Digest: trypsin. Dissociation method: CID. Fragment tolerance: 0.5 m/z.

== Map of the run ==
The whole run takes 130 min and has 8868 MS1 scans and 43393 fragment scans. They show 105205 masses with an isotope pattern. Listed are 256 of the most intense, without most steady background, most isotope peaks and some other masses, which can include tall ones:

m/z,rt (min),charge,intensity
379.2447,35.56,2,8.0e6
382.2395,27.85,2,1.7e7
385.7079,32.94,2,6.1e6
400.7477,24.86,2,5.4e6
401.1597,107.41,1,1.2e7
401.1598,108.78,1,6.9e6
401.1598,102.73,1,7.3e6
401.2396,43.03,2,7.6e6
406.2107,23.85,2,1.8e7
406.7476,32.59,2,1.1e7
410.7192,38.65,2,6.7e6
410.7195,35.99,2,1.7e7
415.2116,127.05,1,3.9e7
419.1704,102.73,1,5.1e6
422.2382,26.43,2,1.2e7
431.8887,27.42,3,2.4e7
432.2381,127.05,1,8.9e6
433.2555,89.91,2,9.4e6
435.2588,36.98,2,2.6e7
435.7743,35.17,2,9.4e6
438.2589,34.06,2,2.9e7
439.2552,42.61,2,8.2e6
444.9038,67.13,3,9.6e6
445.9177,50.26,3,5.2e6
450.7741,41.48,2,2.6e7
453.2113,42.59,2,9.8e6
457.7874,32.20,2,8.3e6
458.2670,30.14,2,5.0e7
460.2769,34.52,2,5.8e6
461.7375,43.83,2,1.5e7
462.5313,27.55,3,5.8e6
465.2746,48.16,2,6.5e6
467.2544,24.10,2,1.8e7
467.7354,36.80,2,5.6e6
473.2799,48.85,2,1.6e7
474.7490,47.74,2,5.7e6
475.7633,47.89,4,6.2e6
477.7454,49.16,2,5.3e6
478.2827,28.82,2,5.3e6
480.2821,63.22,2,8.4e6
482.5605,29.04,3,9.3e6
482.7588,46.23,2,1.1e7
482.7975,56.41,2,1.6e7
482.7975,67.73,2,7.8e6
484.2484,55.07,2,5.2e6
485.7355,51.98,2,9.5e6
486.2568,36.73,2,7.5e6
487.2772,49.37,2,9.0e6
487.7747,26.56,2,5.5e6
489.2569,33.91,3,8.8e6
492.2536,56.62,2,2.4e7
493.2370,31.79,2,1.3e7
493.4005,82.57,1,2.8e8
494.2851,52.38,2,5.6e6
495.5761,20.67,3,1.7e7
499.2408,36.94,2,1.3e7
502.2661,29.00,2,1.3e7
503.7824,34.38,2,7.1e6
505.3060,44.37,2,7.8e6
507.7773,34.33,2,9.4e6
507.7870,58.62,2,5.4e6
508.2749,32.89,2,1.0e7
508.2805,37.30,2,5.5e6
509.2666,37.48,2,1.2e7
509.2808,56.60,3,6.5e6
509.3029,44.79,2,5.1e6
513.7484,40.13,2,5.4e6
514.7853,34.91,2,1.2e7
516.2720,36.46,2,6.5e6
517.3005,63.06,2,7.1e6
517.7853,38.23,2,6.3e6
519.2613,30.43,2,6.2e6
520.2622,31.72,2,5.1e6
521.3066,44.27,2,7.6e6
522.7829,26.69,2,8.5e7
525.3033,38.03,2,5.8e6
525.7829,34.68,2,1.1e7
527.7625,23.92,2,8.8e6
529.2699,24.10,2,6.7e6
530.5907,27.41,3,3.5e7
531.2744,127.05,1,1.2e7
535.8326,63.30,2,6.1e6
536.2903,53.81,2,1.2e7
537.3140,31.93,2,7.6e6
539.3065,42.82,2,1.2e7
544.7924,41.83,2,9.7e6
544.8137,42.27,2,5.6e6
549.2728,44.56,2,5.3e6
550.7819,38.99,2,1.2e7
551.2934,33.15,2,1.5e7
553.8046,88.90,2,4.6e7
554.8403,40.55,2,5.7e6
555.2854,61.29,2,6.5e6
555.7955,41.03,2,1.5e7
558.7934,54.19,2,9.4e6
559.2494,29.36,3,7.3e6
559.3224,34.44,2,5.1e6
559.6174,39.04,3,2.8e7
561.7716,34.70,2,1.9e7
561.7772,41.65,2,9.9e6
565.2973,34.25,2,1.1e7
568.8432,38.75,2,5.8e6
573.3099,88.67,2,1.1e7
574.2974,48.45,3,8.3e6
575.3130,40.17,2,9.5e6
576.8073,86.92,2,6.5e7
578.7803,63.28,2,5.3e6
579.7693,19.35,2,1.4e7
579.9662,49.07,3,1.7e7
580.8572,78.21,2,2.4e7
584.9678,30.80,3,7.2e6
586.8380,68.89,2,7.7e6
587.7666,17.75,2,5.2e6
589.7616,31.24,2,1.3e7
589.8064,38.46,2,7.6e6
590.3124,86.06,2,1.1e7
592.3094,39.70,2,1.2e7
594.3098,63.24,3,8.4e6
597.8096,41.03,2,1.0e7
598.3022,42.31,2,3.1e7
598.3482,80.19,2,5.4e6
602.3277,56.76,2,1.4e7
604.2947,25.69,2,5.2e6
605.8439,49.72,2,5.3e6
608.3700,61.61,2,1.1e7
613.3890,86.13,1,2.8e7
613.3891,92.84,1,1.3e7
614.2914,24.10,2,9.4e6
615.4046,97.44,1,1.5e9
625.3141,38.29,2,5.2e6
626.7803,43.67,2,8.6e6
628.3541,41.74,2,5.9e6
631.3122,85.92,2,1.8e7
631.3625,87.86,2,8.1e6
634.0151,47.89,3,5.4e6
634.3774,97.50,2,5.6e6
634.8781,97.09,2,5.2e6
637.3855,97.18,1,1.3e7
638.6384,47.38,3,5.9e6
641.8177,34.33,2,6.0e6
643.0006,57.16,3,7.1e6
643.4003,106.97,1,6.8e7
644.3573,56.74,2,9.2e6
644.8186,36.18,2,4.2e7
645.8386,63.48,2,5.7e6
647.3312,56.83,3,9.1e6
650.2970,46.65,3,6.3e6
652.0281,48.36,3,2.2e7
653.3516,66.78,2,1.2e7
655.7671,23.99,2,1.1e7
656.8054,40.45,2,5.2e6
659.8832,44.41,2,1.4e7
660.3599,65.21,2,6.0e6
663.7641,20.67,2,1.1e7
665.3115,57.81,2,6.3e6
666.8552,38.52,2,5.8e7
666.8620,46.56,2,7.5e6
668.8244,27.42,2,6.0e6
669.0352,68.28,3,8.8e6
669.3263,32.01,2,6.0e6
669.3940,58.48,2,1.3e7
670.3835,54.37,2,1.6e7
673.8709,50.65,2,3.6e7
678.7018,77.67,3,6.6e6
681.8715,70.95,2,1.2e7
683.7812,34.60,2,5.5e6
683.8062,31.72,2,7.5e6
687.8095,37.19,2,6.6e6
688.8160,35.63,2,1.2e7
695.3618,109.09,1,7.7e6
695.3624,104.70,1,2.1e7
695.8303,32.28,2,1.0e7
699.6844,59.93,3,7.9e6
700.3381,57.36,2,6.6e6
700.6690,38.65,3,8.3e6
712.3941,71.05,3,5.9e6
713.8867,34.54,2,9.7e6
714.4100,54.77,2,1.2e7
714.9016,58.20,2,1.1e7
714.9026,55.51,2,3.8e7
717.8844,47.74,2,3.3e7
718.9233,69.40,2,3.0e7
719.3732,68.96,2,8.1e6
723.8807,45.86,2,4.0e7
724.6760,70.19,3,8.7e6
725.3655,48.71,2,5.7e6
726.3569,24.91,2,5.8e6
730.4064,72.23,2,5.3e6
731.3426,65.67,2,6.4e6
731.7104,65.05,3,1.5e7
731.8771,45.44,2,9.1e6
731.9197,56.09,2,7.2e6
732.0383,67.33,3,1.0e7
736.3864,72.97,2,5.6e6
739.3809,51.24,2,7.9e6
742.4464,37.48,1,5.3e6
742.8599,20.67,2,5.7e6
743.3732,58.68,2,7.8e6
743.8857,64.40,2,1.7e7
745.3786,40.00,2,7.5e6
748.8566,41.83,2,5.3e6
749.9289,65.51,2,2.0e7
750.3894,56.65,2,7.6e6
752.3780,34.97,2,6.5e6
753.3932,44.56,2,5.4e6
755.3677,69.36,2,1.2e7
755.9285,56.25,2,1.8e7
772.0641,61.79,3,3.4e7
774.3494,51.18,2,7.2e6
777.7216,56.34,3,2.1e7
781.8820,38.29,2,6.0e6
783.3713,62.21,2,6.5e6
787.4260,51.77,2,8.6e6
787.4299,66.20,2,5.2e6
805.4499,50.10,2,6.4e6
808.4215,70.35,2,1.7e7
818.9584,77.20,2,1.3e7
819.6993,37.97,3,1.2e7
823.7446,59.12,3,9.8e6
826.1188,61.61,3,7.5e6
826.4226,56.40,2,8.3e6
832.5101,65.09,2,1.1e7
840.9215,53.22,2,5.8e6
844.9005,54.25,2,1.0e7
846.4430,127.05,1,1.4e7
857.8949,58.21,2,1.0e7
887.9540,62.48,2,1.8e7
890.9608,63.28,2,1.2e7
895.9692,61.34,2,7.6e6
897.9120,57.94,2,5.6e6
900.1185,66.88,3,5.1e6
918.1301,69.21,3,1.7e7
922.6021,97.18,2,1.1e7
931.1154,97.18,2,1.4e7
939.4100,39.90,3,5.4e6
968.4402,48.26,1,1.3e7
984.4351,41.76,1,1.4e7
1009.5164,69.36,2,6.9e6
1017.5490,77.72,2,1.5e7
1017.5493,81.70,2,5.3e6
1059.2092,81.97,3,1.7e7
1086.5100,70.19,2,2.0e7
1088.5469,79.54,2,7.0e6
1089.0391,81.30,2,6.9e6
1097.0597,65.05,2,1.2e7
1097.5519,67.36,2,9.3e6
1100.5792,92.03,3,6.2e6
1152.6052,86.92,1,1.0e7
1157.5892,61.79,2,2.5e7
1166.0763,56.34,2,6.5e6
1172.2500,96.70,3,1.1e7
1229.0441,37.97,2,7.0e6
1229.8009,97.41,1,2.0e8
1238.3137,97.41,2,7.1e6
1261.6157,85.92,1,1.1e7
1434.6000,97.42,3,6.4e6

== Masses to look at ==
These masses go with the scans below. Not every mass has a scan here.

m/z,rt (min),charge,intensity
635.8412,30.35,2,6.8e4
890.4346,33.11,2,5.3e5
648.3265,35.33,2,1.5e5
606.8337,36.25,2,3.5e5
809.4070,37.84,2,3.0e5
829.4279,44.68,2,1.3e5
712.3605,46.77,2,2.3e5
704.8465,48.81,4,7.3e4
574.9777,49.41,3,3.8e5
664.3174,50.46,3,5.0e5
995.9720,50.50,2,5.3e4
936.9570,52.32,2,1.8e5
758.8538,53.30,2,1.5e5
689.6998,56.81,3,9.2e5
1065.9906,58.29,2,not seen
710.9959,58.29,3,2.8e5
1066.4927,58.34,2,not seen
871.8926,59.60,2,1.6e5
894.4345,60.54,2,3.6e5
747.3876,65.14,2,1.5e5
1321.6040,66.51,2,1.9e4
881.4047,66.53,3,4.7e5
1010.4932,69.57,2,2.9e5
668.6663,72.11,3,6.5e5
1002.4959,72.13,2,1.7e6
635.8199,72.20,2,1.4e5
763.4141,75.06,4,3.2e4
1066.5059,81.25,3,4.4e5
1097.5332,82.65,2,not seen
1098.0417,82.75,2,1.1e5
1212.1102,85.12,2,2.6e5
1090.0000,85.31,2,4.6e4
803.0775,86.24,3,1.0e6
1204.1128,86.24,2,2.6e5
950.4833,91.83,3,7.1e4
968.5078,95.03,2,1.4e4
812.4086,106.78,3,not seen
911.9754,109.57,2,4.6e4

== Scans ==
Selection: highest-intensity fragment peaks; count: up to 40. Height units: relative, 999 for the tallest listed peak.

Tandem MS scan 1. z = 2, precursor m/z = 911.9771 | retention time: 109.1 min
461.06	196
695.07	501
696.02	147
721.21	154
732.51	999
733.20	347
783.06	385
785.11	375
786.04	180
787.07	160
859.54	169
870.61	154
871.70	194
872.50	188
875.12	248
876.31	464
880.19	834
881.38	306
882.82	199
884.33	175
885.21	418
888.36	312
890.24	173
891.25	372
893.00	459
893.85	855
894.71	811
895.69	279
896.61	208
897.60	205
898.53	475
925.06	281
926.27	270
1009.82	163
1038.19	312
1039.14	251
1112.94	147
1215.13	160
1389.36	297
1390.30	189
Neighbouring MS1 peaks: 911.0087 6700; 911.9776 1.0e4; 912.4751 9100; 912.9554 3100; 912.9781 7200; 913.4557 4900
Peptide call: (pyro)-QFTPTQVLGM(ox)LFSNLK - fairly confident
Annotated peaks: 461.06 y4; 721.21 y6; 925.06 y8; 1038.19 y9; 732.51 y13++; 783.06 y14++; 785.11 b7; 1215.13 b11; 880.19 b8-H2O; 786.04 b7 isotope; 881.38 b8-H2O isotope; 1039.14 y9 isotope

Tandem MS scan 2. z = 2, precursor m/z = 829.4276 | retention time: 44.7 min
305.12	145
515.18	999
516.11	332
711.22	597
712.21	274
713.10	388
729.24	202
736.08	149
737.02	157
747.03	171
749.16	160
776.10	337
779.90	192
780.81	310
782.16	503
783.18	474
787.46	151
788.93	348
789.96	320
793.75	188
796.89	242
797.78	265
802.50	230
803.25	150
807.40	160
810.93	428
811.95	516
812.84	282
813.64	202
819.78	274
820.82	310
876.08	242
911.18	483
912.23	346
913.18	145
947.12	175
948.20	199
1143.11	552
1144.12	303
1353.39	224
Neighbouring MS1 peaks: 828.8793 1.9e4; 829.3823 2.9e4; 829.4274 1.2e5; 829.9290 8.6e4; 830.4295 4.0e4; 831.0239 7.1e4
Peptide call: VSQDM(ox)GIEAPVPISAK - fairly confident
Annotated peaks: 305.12 y3; 515.18 y5; 711.22 y7; 782.16 y8; 911.18 y9; 736.08 y14++; 779.90 y15++; 747.03 b7; 876.08 b8; 947.12 b9; 1143.11 b11; 1353.39 b13; 729.24 b7-H2O; 516.11 y5 isotope; 712.21 y7 isotope; 912.23 y9 isotope; 1144.12 b11 isotope

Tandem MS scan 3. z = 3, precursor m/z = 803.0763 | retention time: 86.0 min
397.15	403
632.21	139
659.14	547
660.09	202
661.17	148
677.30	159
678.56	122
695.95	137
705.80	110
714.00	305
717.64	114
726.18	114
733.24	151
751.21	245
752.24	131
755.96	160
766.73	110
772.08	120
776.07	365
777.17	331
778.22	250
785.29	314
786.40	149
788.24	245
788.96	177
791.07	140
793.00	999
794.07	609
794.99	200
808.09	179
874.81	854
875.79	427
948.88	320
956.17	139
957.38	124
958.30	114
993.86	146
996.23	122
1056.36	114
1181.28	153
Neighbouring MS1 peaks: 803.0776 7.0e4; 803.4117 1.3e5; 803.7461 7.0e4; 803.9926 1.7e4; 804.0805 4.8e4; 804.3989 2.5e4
Peptide call: VLDALFPSVLGGTC(cam)AIPGAFGC(cam)GK - fairly confident
Annotated peaks: 695.95 y7; 793.00 y8; 397.15 y8++; 733.24 y15++; 874.81 y18++; 948.88 y19++; 659.14 b6; 755.96 b7; 751.21 b15++; 808.09 b16++; 993.86 b20++; 776.07 y8-NH3; 660.09 b6 isotope; 794.07 y8 isotope

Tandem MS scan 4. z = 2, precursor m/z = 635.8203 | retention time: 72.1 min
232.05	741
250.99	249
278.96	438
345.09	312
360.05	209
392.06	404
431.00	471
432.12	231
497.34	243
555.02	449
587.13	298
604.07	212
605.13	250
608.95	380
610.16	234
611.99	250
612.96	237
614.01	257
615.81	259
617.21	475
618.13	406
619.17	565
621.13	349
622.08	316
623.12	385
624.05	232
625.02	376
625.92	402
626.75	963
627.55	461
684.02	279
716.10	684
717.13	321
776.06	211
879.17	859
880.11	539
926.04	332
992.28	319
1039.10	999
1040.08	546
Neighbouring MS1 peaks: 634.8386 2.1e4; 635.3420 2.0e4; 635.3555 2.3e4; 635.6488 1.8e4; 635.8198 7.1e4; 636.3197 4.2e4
Peptide call: DYLYEELLGR - confident
Annotated peaks: 232.05 y2; 345.09 y3; 587.13 y5; 716.10 y6; 879.17 y7; 992.28 y8; 278.96 b2; 392.06 b3; 555.02 b4; 684.02 b5; 926.04 b7; 1039.10 b8; 250.99 a2; 626.75 precursor-H2O++; 717.13 y6 isotope; 880.11 y7 isotope; 1040.08 b8 isotope

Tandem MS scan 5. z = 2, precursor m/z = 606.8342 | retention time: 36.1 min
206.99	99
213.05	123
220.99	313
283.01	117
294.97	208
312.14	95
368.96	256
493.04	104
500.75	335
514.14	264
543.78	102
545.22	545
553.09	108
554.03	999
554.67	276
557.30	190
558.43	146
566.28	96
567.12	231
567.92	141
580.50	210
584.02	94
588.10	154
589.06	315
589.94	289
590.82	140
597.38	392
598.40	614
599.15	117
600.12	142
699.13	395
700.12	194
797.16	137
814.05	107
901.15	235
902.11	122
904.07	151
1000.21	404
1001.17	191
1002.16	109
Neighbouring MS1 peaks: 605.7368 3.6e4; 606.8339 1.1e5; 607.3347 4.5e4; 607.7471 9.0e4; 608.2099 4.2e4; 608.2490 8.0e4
Peptide call: VIVSDPQIDAR - confident
Annotated peaks: 699.13 y6; 814.05 y7; 901.15 y8; 1000.21 y9; 500.75 y9++; 557.30 y10++; 213.05 b2; 312.14 b3; 514.14 b5; 584.02 y5-H2O; 797.16 y7-NH3; 597.38 precursor-H2O++; 700.12 y6 isotope; 902.11 y8 isotope; 1001.17 y9 isotope

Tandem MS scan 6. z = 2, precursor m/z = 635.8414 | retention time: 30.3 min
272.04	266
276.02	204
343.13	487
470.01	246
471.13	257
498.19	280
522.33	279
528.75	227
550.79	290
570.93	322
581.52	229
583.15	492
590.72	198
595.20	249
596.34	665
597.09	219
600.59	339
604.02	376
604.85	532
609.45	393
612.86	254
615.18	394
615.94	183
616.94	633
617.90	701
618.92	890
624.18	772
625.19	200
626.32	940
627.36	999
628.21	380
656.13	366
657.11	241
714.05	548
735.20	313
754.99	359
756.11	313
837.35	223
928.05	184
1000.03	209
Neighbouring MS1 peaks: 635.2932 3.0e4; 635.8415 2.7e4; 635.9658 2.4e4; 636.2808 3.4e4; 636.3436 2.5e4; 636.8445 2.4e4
Peptide call: TEATLVNAQAPR - fairly confident
Annotated peaks: 272.04 y2; 343.13 y3; 471.13 y4; 656.13 y6; 754.99 y7; 615.18 b6; 498.19 b5-H2O; 597.09 b6-H2O

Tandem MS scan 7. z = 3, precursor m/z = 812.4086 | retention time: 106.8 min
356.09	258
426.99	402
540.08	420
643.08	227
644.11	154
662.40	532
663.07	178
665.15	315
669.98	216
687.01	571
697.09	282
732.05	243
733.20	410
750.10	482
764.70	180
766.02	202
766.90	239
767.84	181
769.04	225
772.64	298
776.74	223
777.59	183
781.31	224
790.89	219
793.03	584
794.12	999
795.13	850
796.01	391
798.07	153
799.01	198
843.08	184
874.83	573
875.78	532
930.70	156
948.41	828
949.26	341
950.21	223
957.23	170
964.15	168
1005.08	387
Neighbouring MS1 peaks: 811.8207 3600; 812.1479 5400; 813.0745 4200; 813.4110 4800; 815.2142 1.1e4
Peptide call: (fo)-VLDALFPSVLGGTC(cam)AIPGAFGC(cam)GK - tentative
Annotated peaks: 793.03 y8; 733.20 y15++; 874.83 y18++; 948.41 y19++; 1005.08 y20++; 356.09 b3; 426.99 b4; 540.08 b5; 687.01 b6

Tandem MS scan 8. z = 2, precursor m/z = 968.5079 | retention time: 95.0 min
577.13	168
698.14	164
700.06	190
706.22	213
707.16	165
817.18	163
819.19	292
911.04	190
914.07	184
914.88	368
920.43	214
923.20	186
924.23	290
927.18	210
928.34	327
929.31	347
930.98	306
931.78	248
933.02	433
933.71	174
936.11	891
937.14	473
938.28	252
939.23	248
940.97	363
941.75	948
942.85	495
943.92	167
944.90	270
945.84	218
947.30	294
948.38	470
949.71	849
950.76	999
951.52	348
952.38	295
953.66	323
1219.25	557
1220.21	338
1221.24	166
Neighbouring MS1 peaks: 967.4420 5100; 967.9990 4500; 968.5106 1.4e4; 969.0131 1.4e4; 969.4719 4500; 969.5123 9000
Peptide call: GFVEANVDDGLLEIFGLK - fairly confident
Annotated peaks: 577.13 y5; 706.22 y6; 819.19 y7; 1219.25 y11; 947.30 b9; 700.06 b7-NH3; 1220.21 y11 isotope

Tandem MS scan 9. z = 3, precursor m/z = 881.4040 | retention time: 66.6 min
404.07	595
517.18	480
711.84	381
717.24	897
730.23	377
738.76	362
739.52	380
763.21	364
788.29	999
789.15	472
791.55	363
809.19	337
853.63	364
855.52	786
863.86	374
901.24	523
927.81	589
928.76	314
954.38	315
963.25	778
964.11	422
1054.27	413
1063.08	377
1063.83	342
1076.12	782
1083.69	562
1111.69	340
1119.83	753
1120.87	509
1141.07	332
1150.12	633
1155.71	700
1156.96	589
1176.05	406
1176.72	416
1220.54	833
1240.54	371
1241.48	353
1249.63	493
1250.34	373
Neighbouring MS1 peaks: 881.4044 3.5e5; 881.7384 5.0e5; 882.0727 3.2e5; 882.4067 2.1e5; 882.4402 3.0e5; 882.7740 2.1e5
Peptide call: DTLM(ox)M(ox)GADHYQTESEIASLLAEGK - fairly confident
Annotated peaks: 404.07 y4; 517.18 y5; 717.24 y7; 788.29 y8; 738.76 y14++; 1083.69 y20++; 763.21 b13++; 927.81 b16++; 963.25 b17++; 1119.83 b20++; 1155.71 b21++; 789.15 y8 isotope

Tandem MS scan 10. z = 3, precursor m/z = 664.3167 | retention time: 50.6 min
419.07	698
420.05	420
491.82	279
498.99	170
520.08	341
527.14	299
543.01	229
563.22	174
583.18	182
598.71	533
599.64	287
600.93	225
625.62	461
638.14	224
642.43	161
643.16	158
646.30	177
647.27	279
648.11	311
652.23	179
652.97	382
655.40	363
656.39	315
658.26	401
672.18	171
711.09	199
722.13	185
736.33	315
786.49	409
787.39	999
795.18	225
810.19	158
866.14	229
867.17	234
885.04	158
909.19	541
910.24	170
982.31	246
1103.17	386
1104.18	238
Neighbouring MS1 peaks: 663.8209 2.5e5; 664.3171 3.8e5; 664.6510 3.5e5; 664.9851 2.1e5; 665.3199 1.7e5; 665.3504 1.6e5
Peptide call: HEYLPEDLQAM(ox)QTPFR - fairly confident
Annotated peaks: 419.07 y3; 520.08 y4; 648.11 y5; 795.18 y6; 543.01 b4; 498.99 b8++; 563.22 b9++; 598.71 b10++; 672.18 b11++; 736.33 b12++; 786.49 b13++; 909.19 b15++; 866.14 y7 or b7-H2O; 658.26 precursor-H2O+++

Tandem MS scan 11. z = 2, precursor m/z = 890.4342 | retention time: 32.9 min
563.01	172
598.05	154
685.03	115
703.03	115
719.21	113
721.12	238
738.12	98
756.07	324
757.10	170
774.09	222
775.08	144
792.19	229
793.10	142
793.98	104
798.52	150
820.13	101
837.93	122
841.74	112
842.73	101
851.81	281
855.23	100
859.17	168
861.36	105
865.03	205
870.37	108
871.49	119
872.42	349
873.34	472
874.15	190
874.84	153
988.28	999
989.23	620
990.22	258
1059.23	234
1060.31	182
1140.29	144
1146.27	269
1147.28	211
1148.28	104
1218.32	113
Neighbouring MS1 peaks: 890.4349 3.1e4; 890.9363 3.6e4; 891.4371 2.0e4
Peptide call: ETSSASASAPATGVTSDIK - fairly confident
Annotated peaks: 719.21 y7; 820.13 y8; 988.28 y10; 1059.23 y11; 1146.27 y12; 721.12 b8; 792.19 b9; 703.03 b8-H2O; 774.09 b9-H2O; 563.01 b6 or y5; 775.08 b9-H2O isotope; 793.10 b9 isotope; 989.23 y10 isotope; 1060.31 y11 isotope; 1147.28 y12 isotope

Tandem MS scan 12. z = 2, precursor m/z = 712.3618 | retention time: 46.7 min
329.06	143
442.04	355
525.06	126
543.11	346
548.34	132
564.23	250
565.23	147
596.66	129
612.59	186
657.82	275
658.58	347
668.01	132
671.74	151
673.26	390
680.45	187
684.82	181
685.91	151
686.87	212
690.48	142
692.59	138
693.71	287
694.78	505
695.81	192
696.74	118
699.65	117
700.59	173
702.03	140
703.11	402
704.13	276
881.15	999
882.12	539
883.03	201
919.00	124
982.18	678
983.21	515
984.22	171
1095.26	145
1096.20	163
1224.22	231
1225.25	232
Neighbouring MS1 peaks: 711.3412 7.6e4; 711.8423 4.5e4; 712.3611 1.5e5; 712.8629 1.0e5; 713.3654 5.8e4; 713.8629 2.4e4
Peptide call: AQEITPVM(ox)LDYK - fairly confident
Annotated peaks: 684.82 y5; 881.15 y7; 982.18 y8; 1095.26 y9; 548.34 y9++; 1224.22 y10; 612.59 y10++; 329.06 b3; 442.04 b4; 543.11 b5; 525.06 b5-H2O; 1096.20 b10-H2O; 703.11 precursor-H2O++; 882.12 y7 isotope; 983.21 y8 isotope

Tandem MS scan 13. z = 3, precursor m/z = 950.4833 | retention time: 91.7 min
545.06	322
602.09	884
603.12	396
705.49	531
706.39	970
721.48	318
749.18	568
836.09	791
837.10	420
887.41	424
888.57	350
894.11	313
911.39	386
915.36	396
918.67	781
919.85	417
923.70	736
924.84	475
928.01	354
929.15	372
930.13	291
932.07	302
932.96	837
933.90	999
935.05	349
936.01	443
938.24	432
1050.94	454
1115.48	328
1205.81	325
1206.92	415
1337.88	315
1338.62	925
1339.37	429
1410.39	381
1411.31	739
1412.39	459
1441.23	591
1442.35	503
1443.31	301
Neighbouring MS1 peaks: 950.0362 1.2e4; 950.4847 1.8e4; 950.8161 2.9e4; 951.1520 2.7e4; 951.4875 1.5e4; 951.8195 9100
Peptide call: GNPGISALYDQLLVSEDLQSFGEQLR - tentative
Annotated peaks: 545.06 y4; 602.09 y5; 749.18 y6; 836.09 y7; 1205.81 y21++; 721.48 b14++; 887.41 b17++; 1050.94 b20++; 1338.62 b25++; 603.12 y5 isotope; 837.10 y7 isotope

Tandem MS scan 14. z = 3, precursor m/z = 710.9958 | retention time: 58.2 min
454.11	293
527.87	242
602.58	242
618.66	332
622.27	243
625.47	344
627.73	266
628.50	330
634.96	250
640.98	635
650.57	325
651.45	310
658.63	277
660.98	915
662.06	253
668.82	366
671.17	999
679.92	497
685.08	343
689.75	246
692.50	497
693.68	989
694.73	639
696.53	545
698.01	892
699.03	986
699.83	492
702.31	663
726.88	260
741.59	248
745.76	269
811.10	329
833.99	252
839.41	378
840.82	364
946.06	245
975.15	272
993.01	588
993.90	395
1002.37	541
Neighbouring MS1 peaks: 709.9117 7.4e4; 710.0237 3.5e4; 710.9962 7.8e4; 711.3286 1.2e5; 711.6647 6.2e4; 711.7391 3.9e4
Peptide call: KEFGVDSLVDDDLGSDYEK - fairly confident
Annotated peaks: 640.98 y5; 698.01 y6; 811.10 y7; 628.50 y11++; 685.08 y12++; 1002.37 y18++; 975.15 b9; 660.98 b12++; 745.76 b14++; 993.01 b18++

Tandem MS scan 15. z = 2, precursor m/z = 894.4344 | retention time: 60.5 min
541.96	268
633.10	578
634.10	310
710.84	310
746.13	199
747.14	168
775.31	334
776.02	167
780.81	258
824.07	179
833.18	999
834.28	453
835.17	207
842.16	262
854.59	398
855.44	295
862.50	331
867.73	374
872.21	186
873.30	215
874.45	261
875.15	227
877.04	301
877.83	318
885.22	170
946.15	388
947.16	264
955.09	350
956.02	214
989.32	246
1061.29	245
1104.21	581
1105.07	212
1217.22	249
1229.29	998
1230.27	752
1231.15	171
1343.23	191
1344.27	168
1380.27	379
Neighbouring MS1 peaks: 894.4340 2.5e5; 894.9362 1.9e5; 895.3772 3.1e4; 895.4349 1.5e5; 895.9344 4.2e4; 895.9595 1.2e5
Peptide call: GGIGC(cam)NPADLSISELER - confident
Annotated peaks: 633.10 y5; 746.13 y6; 833.18 y7; 946.15 y8; 1061.29 y9; 1229.29 y11; 1343.23 y12; 780.81 y14++; 842.16 b9; 955.09 b10; 541.96 b6-NH3; 824.07 b9-H2O; 885.22 precursor-H2O++; 634.10 y5 isotope; 834.28 y7 isotope; 947.16 y8 isotope; 956.02 b10 isotope; 1230.27 y11 isotope; 1344.27 y12 isotope

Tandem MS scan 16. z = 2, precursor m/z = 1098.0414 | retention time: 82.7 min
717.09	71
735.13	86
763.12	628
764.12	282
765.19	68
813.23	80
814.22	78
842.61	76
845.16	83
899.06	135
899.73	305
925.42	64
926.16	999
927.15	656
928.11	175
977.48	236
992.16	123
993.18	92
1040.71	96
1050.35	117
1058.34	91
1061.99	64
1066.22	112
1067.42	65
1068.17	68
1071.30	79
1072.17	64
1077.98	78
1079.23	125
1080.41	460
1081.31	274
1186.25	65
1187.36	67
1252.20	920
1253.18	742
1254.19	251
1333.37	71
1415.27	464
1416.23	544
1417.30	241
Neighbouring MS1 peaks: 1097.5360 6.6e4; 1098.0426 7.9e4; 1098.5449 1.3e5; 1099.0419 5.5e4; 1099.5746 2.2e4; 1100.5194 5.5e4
Peptide call: NPSADM(ox)LLQESELDFDLIK isolated at M+1 - doubtful
Annotated peaks: 992.16 y17++; 1040.71 y18++

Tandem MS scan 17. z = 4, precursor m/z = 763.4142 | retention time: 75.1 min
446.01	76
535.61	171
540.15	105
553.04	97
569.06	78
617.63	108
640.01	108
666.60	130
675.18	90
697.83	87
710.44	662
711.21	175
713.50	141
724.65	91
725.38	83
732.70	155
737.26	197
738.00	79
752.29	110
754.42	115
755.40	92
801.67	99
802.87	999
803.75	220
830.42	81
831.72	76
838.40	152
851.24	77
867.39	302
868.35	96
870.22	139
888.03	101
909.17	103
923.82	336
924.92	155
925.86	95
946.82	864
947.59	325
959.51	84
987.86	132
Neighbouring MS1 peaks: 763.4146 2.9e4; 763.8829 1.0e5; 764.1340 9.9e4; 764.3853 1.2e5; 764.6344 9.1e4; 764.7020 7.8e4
Peptide call: M(ox)ELGLGIHGEPGAAVVDLQPADVVVAHVLK - fairly confident
Annotated peaks: 666.60 y6; 617.63 b6; 640.01 b13++

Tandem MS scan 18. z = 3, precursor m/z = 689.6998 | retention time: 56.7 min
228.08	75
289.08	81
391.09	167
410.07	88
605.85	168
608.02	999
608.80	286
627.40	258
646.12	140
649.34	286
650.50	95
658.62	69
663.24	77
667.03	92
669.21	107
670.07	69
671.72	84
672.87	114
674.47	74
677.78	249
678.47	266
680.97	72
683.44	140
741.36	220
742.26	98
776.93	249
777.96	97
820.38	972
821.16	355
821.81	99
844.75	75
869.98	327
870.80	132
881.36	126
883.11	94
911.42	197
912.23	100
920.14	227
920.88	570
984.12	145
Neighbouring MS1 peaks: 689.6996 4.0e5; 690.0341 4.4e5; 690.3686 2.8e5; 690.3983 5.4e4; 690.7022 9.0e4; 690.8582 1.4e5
Peptide call: LNTVSAIASGTVLGIHEDNR - fairly confident
Annotated peaks: 289.08 y2; 605.85 y11++; 649.34 y12++; 741.36 y14++; 776.93 y15++; 820.38 y16++; 869.98 y17++; 920.88 y18++; 228.08 b2

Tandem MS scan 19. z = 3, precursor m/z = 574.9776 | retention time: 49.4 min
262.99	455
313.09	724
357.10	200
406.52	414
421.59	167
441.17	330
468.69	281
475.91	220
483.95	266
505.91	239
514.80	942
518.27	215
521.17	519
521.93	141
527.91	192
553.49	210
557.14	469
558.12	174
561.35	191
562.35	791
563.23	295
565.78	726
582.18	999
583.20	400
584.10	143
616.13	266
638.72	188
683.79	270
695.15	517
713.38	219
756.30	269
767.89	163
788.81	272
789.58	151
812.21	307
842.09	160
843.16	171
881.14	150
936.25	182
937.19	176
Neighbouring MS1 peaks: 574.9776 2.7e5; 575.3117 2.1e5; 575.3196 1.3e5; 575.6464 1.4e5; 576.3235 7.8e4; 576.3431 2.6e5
Peptide call: LGHGNSSDLFIPQPIK - fairly confident
Annotated peaks: 357.10 y3; 582.18 y5; 695.15 y6; 842.09 y7; 421.59 y7++; 518.27 y14+++; 881.14 b9; 441.17 b9++; 514.80 b10++; 683.79 b13++; 788.81 b15++; 767.89 y14-H2O++ or b8; 583.20 y5 isotope

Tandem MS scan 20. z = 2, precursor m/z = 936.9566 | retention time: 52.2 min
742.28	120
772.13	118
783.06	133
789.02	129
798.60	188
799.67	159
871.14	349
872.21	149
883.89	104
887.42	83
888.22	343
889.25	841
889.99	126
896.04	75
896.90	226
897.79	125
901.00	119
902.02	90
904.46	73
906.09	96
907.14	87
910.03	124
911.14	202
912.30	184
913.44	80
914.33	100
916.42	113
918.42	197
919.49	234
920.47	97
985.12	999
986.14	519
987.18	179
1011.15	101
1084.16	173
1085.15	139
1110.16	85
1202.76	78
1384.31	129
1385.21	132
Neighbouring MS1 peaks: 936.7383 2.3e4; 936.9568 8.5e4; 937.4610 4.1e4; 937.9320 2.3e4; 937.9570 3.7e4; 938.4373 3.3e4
Peptide call: YILVGNEVPSYM(ox)SEGAK - fairly confident
Annotated peaks: 985.12 y9; 1084.16 y10; 1384.31 y13; 742.28 y14++; 798.60 y15++; 789.02 b7; 783.06 y7-H2O; 772.13 b7-NH3; 871.14 b8-NH3 or y8-NH3; 888.22 y8 or b8; 986.14 y9 isotope; 1085.15 y10 isotope; 1385.21 y13 isotope

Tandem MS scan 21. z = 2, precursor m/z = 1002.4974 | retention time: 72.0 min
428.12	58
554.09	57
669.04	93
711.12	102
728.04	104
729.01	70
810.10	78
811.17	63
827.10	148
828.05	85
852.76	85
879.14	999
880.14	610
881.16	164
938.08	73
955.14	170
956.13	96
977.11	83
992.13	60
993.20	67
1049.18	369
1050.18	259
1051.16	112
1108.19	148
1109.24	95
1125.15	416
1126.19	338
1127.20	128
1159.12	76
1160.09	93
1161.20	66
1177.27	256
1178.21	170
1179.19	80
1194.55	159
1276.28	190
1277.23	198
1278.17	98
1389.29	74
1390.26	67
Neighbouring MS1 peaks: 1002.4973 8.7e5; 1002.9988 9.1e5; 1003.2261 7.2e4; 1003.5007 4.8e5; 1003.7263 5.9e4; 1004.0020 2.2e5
Peptide call: NGEWQIVQGLPIDEYSR - confident
Annotated peaks: 554.09 y4; 669.04 y5; 879.14 y7; 992.13 y8; 1049.18 y9; 1177.27 y10; 1276.28 y11; 728.04 b6; 827.10 b7; 955.14 b8; 1125.15 b10; 711.12 b6-NH3; 810.10 b7-NH3; 938.08 b8-NH3; 1108.19 b10-NH3; 993.20 precursor-H2O++; 828.05 b7 isotope; 880.14 y7 isotope; 956.13 b8 isotope; 1050.18 y9 isotope; 1109.24 b10-NH3 isotope; 1126.19 b10 isotope; 1178.21 y10 isotope

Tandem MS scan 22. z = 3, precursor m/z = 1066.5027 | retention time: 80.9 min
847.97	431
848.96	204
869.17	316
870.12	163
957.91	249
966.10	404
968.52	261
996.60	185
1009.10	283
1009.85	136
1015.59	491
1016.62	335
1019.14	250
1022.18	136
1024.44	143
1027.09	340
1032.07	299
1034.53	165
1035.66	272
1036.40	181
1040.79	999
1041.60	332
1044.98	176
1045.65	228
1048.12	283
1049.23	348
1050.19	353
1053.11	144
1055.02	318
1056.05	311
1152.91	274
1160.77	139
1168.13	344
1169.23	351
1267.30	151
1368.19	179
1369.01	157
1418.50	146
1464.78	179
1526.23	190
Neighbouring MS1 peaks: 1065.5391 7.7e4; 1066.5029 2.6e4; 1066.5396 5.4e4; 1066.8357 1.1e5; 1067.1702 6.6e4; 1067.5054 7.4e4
Peptide call: TAVM(ox)QSFIEDHIDPSGWVLWDQYTNTK - fairly confident
Annotated peaks: 869.17 y7; 1055.02 y8; 1168.13 y9; 1267.30 y10; 847.97 y14++; 1009.10 y25+++; 966.10 b17++; 1015.59 b18++; 1368.19 b23++; 1418.50 b24++; 1526.23 b26++; 870.12 y7 isotope

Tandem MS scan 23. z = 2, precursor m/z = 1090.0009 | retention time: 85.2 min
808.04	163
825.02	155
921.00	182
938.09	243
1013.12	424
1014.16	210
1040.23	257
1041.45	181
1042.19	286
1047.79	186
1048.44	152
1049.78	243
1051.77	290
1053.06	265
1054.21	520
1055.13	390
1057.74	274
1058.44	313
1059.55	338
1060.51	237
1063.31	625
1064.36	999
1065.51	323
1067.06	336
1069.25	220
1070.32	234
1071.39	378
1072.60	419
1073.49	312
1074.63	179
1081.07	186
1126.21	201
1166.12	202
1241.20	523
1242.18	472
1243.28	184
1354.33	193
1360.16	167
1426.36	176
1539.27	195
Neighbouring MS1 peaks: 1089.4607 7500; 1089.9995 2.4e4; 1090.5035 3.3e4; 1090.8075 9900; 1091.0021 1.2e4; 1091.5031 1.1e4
Peptide call: DYDVFNALDIM(ox)ENESFLK - fairly confident
Annotated peaks: 1013.12 y8; 1126.21 y9; 1241.20 y10; 1354.33 y11; 825.02 b7; 938.09 b8; 1053.06 b9; 1166.12 b10; 808.04 b7-NH3; 921.00 b8-NH3; 1539.27 y13 or b13-NH3; 1014.16 y8 isotope; 1242.18 y10 isotope

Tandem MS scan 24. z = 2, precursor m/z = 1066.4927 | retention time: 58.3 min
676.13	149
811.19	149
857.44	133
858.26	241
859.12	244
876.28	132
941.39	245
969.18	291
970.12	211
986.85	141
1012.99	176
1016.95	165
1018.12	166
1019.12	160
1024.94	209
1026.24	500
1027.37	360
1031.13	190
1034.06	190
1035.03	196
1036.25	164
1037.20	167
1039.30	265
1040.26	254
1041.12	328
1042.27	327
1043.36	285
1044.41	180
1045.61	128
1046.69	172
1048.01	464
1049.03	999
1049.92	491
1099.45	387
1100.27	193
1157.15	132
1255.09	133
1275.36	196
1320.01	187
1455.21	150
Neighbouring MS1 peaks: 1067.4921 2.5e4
Peptide call: KEFGVDSLVDDDLGSDYEK isolated at M+1 - doubtful
Annotated peaks: 811.19 y7; 1041.12 y9; 876.28 b8; 676.13 b6 or y12-H2O++

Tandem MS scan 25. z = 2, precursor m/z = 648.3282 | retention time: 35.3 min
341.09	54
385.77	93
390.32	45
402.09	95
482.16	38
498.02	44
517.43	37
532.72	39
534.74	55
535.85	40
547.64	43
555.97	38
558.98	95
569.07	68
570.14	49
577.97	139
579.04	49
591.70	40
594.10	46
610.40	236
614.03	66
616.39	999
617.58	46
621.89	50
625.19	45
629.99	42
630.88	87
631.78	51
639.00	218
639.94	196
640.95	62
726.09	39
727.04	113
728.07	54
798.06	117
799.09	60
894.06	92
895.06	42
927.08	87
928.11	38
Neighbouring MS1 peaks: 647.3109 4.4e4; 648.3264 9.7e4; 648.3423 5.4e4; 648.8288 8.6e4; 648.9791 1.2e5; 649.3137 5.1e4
Peptide call: LAALEASGTDGYK - confident
Annotated peaks: 482.16 y4; 727.04 y7; 798.06 y8; 927.08 y9; 591.70 y12++; 498.02 b5; 569.07 b6; 341.09 a4; 639.00 precursor-H2O++; 728.07 y7 isotope; 799.09 y8 isotope; 928.11 y9 isotope

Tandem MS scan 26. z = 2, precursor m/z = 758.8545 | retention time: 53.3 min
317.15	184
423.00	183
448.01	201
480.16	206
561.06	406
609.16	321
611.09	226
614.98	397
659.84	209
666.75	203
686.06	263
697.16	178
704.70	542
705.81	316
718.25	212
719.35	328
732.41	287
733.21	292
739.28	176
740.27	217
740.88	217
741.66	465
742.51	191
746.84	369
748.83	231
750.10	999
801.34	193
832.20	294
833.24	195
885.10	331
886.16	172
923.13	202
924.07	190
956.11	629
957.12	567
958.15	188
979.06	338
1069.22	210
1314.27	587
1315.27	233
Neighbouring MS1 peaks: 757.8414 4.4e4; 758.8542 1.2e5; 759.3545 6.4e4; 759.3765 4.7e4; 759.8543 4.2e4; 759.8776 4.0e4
Peptide call: NADFIAEM(ox)EGYLK - confident
Annotated peaks: 423.00 y3; 480.16 y4; 609.16 y5; 885.10 y7; 956.11 y8; 1069.22 y9; 448.01 b4; 561.06 b5; 614.98 b6-NH3; 886.16 y7 isotope

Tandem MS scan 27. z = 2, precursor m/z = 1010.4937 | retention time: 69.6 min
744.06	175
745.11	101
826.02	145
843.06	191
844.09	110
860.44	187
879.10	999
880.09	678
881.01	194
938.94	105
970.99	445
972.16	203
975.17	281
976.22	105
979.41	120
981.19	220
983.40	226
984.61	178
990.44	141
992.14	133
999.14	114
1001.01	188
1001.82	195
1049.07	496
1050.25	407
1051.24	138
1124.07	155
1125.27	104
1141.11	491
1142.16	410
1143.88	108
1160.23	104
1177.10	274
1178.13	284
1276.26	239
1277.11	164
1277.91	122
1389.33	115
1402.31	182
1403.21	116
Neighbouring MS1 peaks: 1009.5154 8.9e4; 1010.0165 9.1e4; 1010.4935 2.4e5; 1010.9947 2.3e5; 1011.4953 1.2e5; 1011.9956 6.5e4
Peptide call: NGEW(ox)QIVQGLPIDEYSR - tentative
Annotated peaks: 879.10 y7; 992.14 y8; 1049.07 y9; 1177.10 y10; 1276.26 y11; 1389.33 y12; 744.06 b6; 843.06 b7; 970.99 b8; 1141.11 b10; 975.17 y8-NH3; 1160.23 y10-NH3; 826.02 b7-NH3; 1001.01 precursor-H2O++; 745.11 b6 isotope; 844.09 b7 isotope; 880.09 y7 isotope; 972.16 b8 isotope; 976.22 y8-NH3 isotope; 1050.25 y9 isotope; 1142.16 b10 isotope; 1277.11 y11 isotope

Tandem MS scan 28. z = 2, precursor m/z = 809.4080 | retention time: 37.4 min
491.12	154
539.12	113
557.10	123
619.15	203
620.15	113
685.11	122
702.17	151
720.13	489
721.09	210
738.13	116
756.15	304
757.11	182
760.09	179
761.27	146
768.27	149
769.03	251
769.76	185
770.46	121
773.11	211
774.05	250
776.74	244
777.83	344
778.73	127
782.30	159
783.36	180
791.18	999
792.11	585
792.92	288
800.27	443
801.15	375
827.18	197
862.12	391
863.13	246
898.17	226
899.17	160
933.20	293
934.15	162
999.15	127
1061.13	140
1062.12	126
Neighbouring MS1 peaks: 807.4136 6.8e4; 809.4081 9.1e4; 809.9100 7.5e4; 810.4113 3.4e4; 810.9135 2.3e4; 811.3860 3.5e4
Peptide call: TLAEAAQAAATQQTDK - confident
Annotated peaks: 491.12 y4; 619.15 y5; 720.13 y6; 791.18 y7; 862.12 y8; 933.20 y9; 557.10 b6; 685.11 b7; 756.15 b8; 827.18 b9; 898.17 b10; 999.15 b11; 773.11 y7-H2O; 539.12 b6-H2O; 738.13 b8-H2O; 702.17 y6-H2O or y14++; 800.27 precursor-H2O++; 721.09 y6 isotope; 757.11 b8 isotope; 792.11 y7 isotope; 863.13 y8 isotope; 899.17 b10 isotope; 934.15 y9 isotope

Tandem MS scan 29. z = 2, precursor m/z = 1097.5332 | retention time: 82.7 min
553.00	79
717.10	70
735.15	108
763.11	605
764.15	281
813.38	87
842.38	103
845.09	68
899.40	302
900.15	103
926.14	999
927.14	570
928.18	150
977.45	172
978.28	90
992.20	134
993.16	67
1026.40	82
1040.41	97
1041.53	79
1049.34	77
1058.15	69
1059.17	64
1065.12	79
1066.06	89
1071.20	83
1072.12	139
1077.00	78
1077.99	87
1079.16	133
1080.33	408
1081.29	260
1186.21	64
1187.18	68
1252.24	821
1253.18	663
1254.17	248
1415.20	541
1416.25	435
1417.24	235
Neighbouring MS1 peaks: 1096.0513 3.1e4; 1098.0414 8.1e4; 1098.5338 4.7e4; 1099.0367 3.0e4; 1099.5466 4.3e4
Peptide call: NPSADM(ox)LLQESELDFDLIK - tentative
Annotated peaks: 992.20 y17++; 1040.41 y18++

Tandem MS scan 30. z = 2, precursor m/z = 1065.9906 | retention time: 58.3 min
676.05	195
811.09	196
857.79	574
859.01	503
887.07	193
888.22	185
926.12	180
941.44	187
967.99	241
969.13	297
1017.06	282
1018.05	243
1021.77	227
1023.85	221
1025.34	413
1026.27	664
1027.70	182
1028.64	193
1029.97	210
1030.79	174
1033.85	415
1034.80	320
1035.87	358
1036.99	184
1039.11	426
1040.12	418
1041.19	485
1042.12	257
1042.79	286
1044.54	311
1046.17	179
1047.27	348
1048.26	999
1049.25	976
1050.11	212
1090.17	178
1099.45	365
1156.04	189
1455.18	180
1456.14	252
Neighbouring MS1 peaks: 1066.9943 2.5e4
Peptide call: KEFGVDSLVDDDLGSDYEK - fairly confident
Annotated peaks: 1041.19 y9; 676.05 y12-H2O++ or b6; 1042.12 y9 isotope

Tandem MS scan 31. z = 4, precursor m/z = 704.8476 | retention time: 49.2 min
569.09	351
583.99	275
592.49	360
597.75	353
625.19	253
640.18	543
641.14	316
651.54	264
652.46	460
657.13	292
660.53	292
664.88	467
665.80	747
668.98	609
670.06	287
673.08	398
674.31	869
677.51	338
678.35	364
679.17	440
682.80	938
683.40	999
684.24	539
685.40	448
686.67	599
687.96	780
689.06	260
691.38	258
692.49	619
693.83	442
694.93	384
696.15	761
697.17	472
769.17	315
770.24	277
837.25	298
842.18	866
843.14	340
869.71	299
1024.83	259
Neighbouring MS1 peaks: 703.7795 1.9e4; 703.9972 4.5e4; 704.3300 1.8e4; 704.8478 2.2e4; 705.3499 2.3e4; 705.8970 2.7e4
Peptide call: no confident match

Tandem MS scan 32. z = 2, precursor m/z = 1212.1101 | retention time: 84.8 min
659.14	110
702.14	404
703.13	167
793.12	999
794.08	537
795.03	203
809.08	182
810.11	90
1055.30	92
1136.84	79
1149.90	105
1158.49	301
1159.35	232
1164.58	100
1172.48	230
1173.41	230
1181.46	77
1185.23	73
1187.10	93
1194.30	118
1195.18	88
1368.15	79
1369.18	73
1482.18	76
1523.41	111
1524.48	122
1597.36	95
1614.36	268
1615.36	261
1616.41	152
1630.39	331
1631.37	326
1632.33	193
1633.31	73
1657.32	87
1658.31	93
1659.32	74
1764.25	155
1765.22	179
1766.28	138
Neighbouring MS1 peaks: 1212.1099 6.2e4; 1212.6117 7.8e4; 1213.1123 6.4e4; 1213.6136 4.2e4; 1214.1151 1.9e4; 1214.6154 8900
Peptide call: none found

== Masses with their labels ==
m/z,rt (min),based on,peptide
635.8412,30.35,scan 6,TEATLVNAQAPR
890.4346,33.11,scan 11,ETSSASASAPATGVTSDIK
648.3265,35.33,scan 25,LAALEASGTDGYK
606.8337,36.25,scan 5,VIVSDPQIDAR
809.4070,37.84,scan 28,TLAEAAQAAATQQTDK
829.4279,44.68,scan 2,VSQDM(ox)GIEAPVPISAK
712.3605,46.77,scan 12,AQEITPVM(ox)LDYK
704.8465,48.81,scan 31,unassigned
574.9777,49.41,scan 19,LGHGNSSDLFIPQPIK
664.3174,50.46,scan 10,HEYLPEDLQAM(ox)QTPFR
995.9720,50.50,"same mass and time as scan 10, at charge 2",HEYLPEDLQAM(ox)QTPFR
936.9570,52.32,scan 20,YILVGNEVPSYM(ox)SEGAK
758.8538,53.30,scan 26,NADFIAEM(ox)EGYLK
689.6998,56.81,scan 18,LNTVSAIASGTVLGIHEDNR
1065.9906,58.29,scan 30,KEFGVDSLVDDDLGSDYEK
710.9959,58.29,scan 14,KEFGVDSLVDDDLGSDYEK
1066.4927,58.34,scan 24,KEFGVDSLVDDDLGSDYEK isolated at M+1 (only a guess)
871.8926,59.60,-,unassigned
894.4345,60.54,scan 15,GGIGC(cam)NPADLSISELER
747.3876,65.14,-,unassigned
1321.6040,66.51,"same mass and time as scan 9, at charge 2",DTLM(ox)M(ox)GADHYQTESEIASLLAEGK
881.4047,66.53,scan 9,DTLM(ox)M(ox)GADHYQTESEIASLLAEGK
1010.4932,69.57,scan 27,NGEW(ox)QIVQGLPIDEYSR (only a guess)
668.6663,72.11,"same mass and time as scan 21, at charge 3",NGEWQIVQGLPIDEYSR
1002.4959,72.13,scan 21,NGEWQIVQGLPIDEYSR
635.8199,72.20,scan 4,DYLYEELLGR
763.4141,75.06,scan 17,M(ox)ELGLGIHGEPGAAVVDLQPADVVVAHVLK
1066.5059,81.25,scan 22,TAVM(ox)QSFIEDHIDPSGWVLWDQYTNTK
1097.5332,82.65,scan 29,NPSADM(ox)LLQESELDFDLIK (uncertain)
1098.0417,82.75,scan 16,NPSADM(ox)LLQESELDFDLIK isolated at M+1 (only a guess)
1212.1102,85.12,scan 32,unassigned
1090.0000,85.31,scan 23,DYDVFNALDIM(ox)ENESFLK
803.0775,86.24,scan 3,VLDALFPSVLGGTC(cam)AIPGAFGC(cam)GK
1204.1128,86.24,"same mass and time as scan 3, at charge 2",VLDALFPSVLGGTC(cam)AIPGAFGC(cam)GK
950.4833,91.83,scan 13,GNPGISALYDQLLVSEDLQSFGEQLR (uncertain)
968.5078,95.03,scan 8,GFVEANVDDGLLEIFGLK
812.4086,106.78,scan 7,(fo)-VLDALFPSVLGGTC(cam)AIPGAFGC(cam)GK (only a guess)
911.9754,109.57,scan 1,(pyro)-QFTPTQVLGM(ox)LFSNLK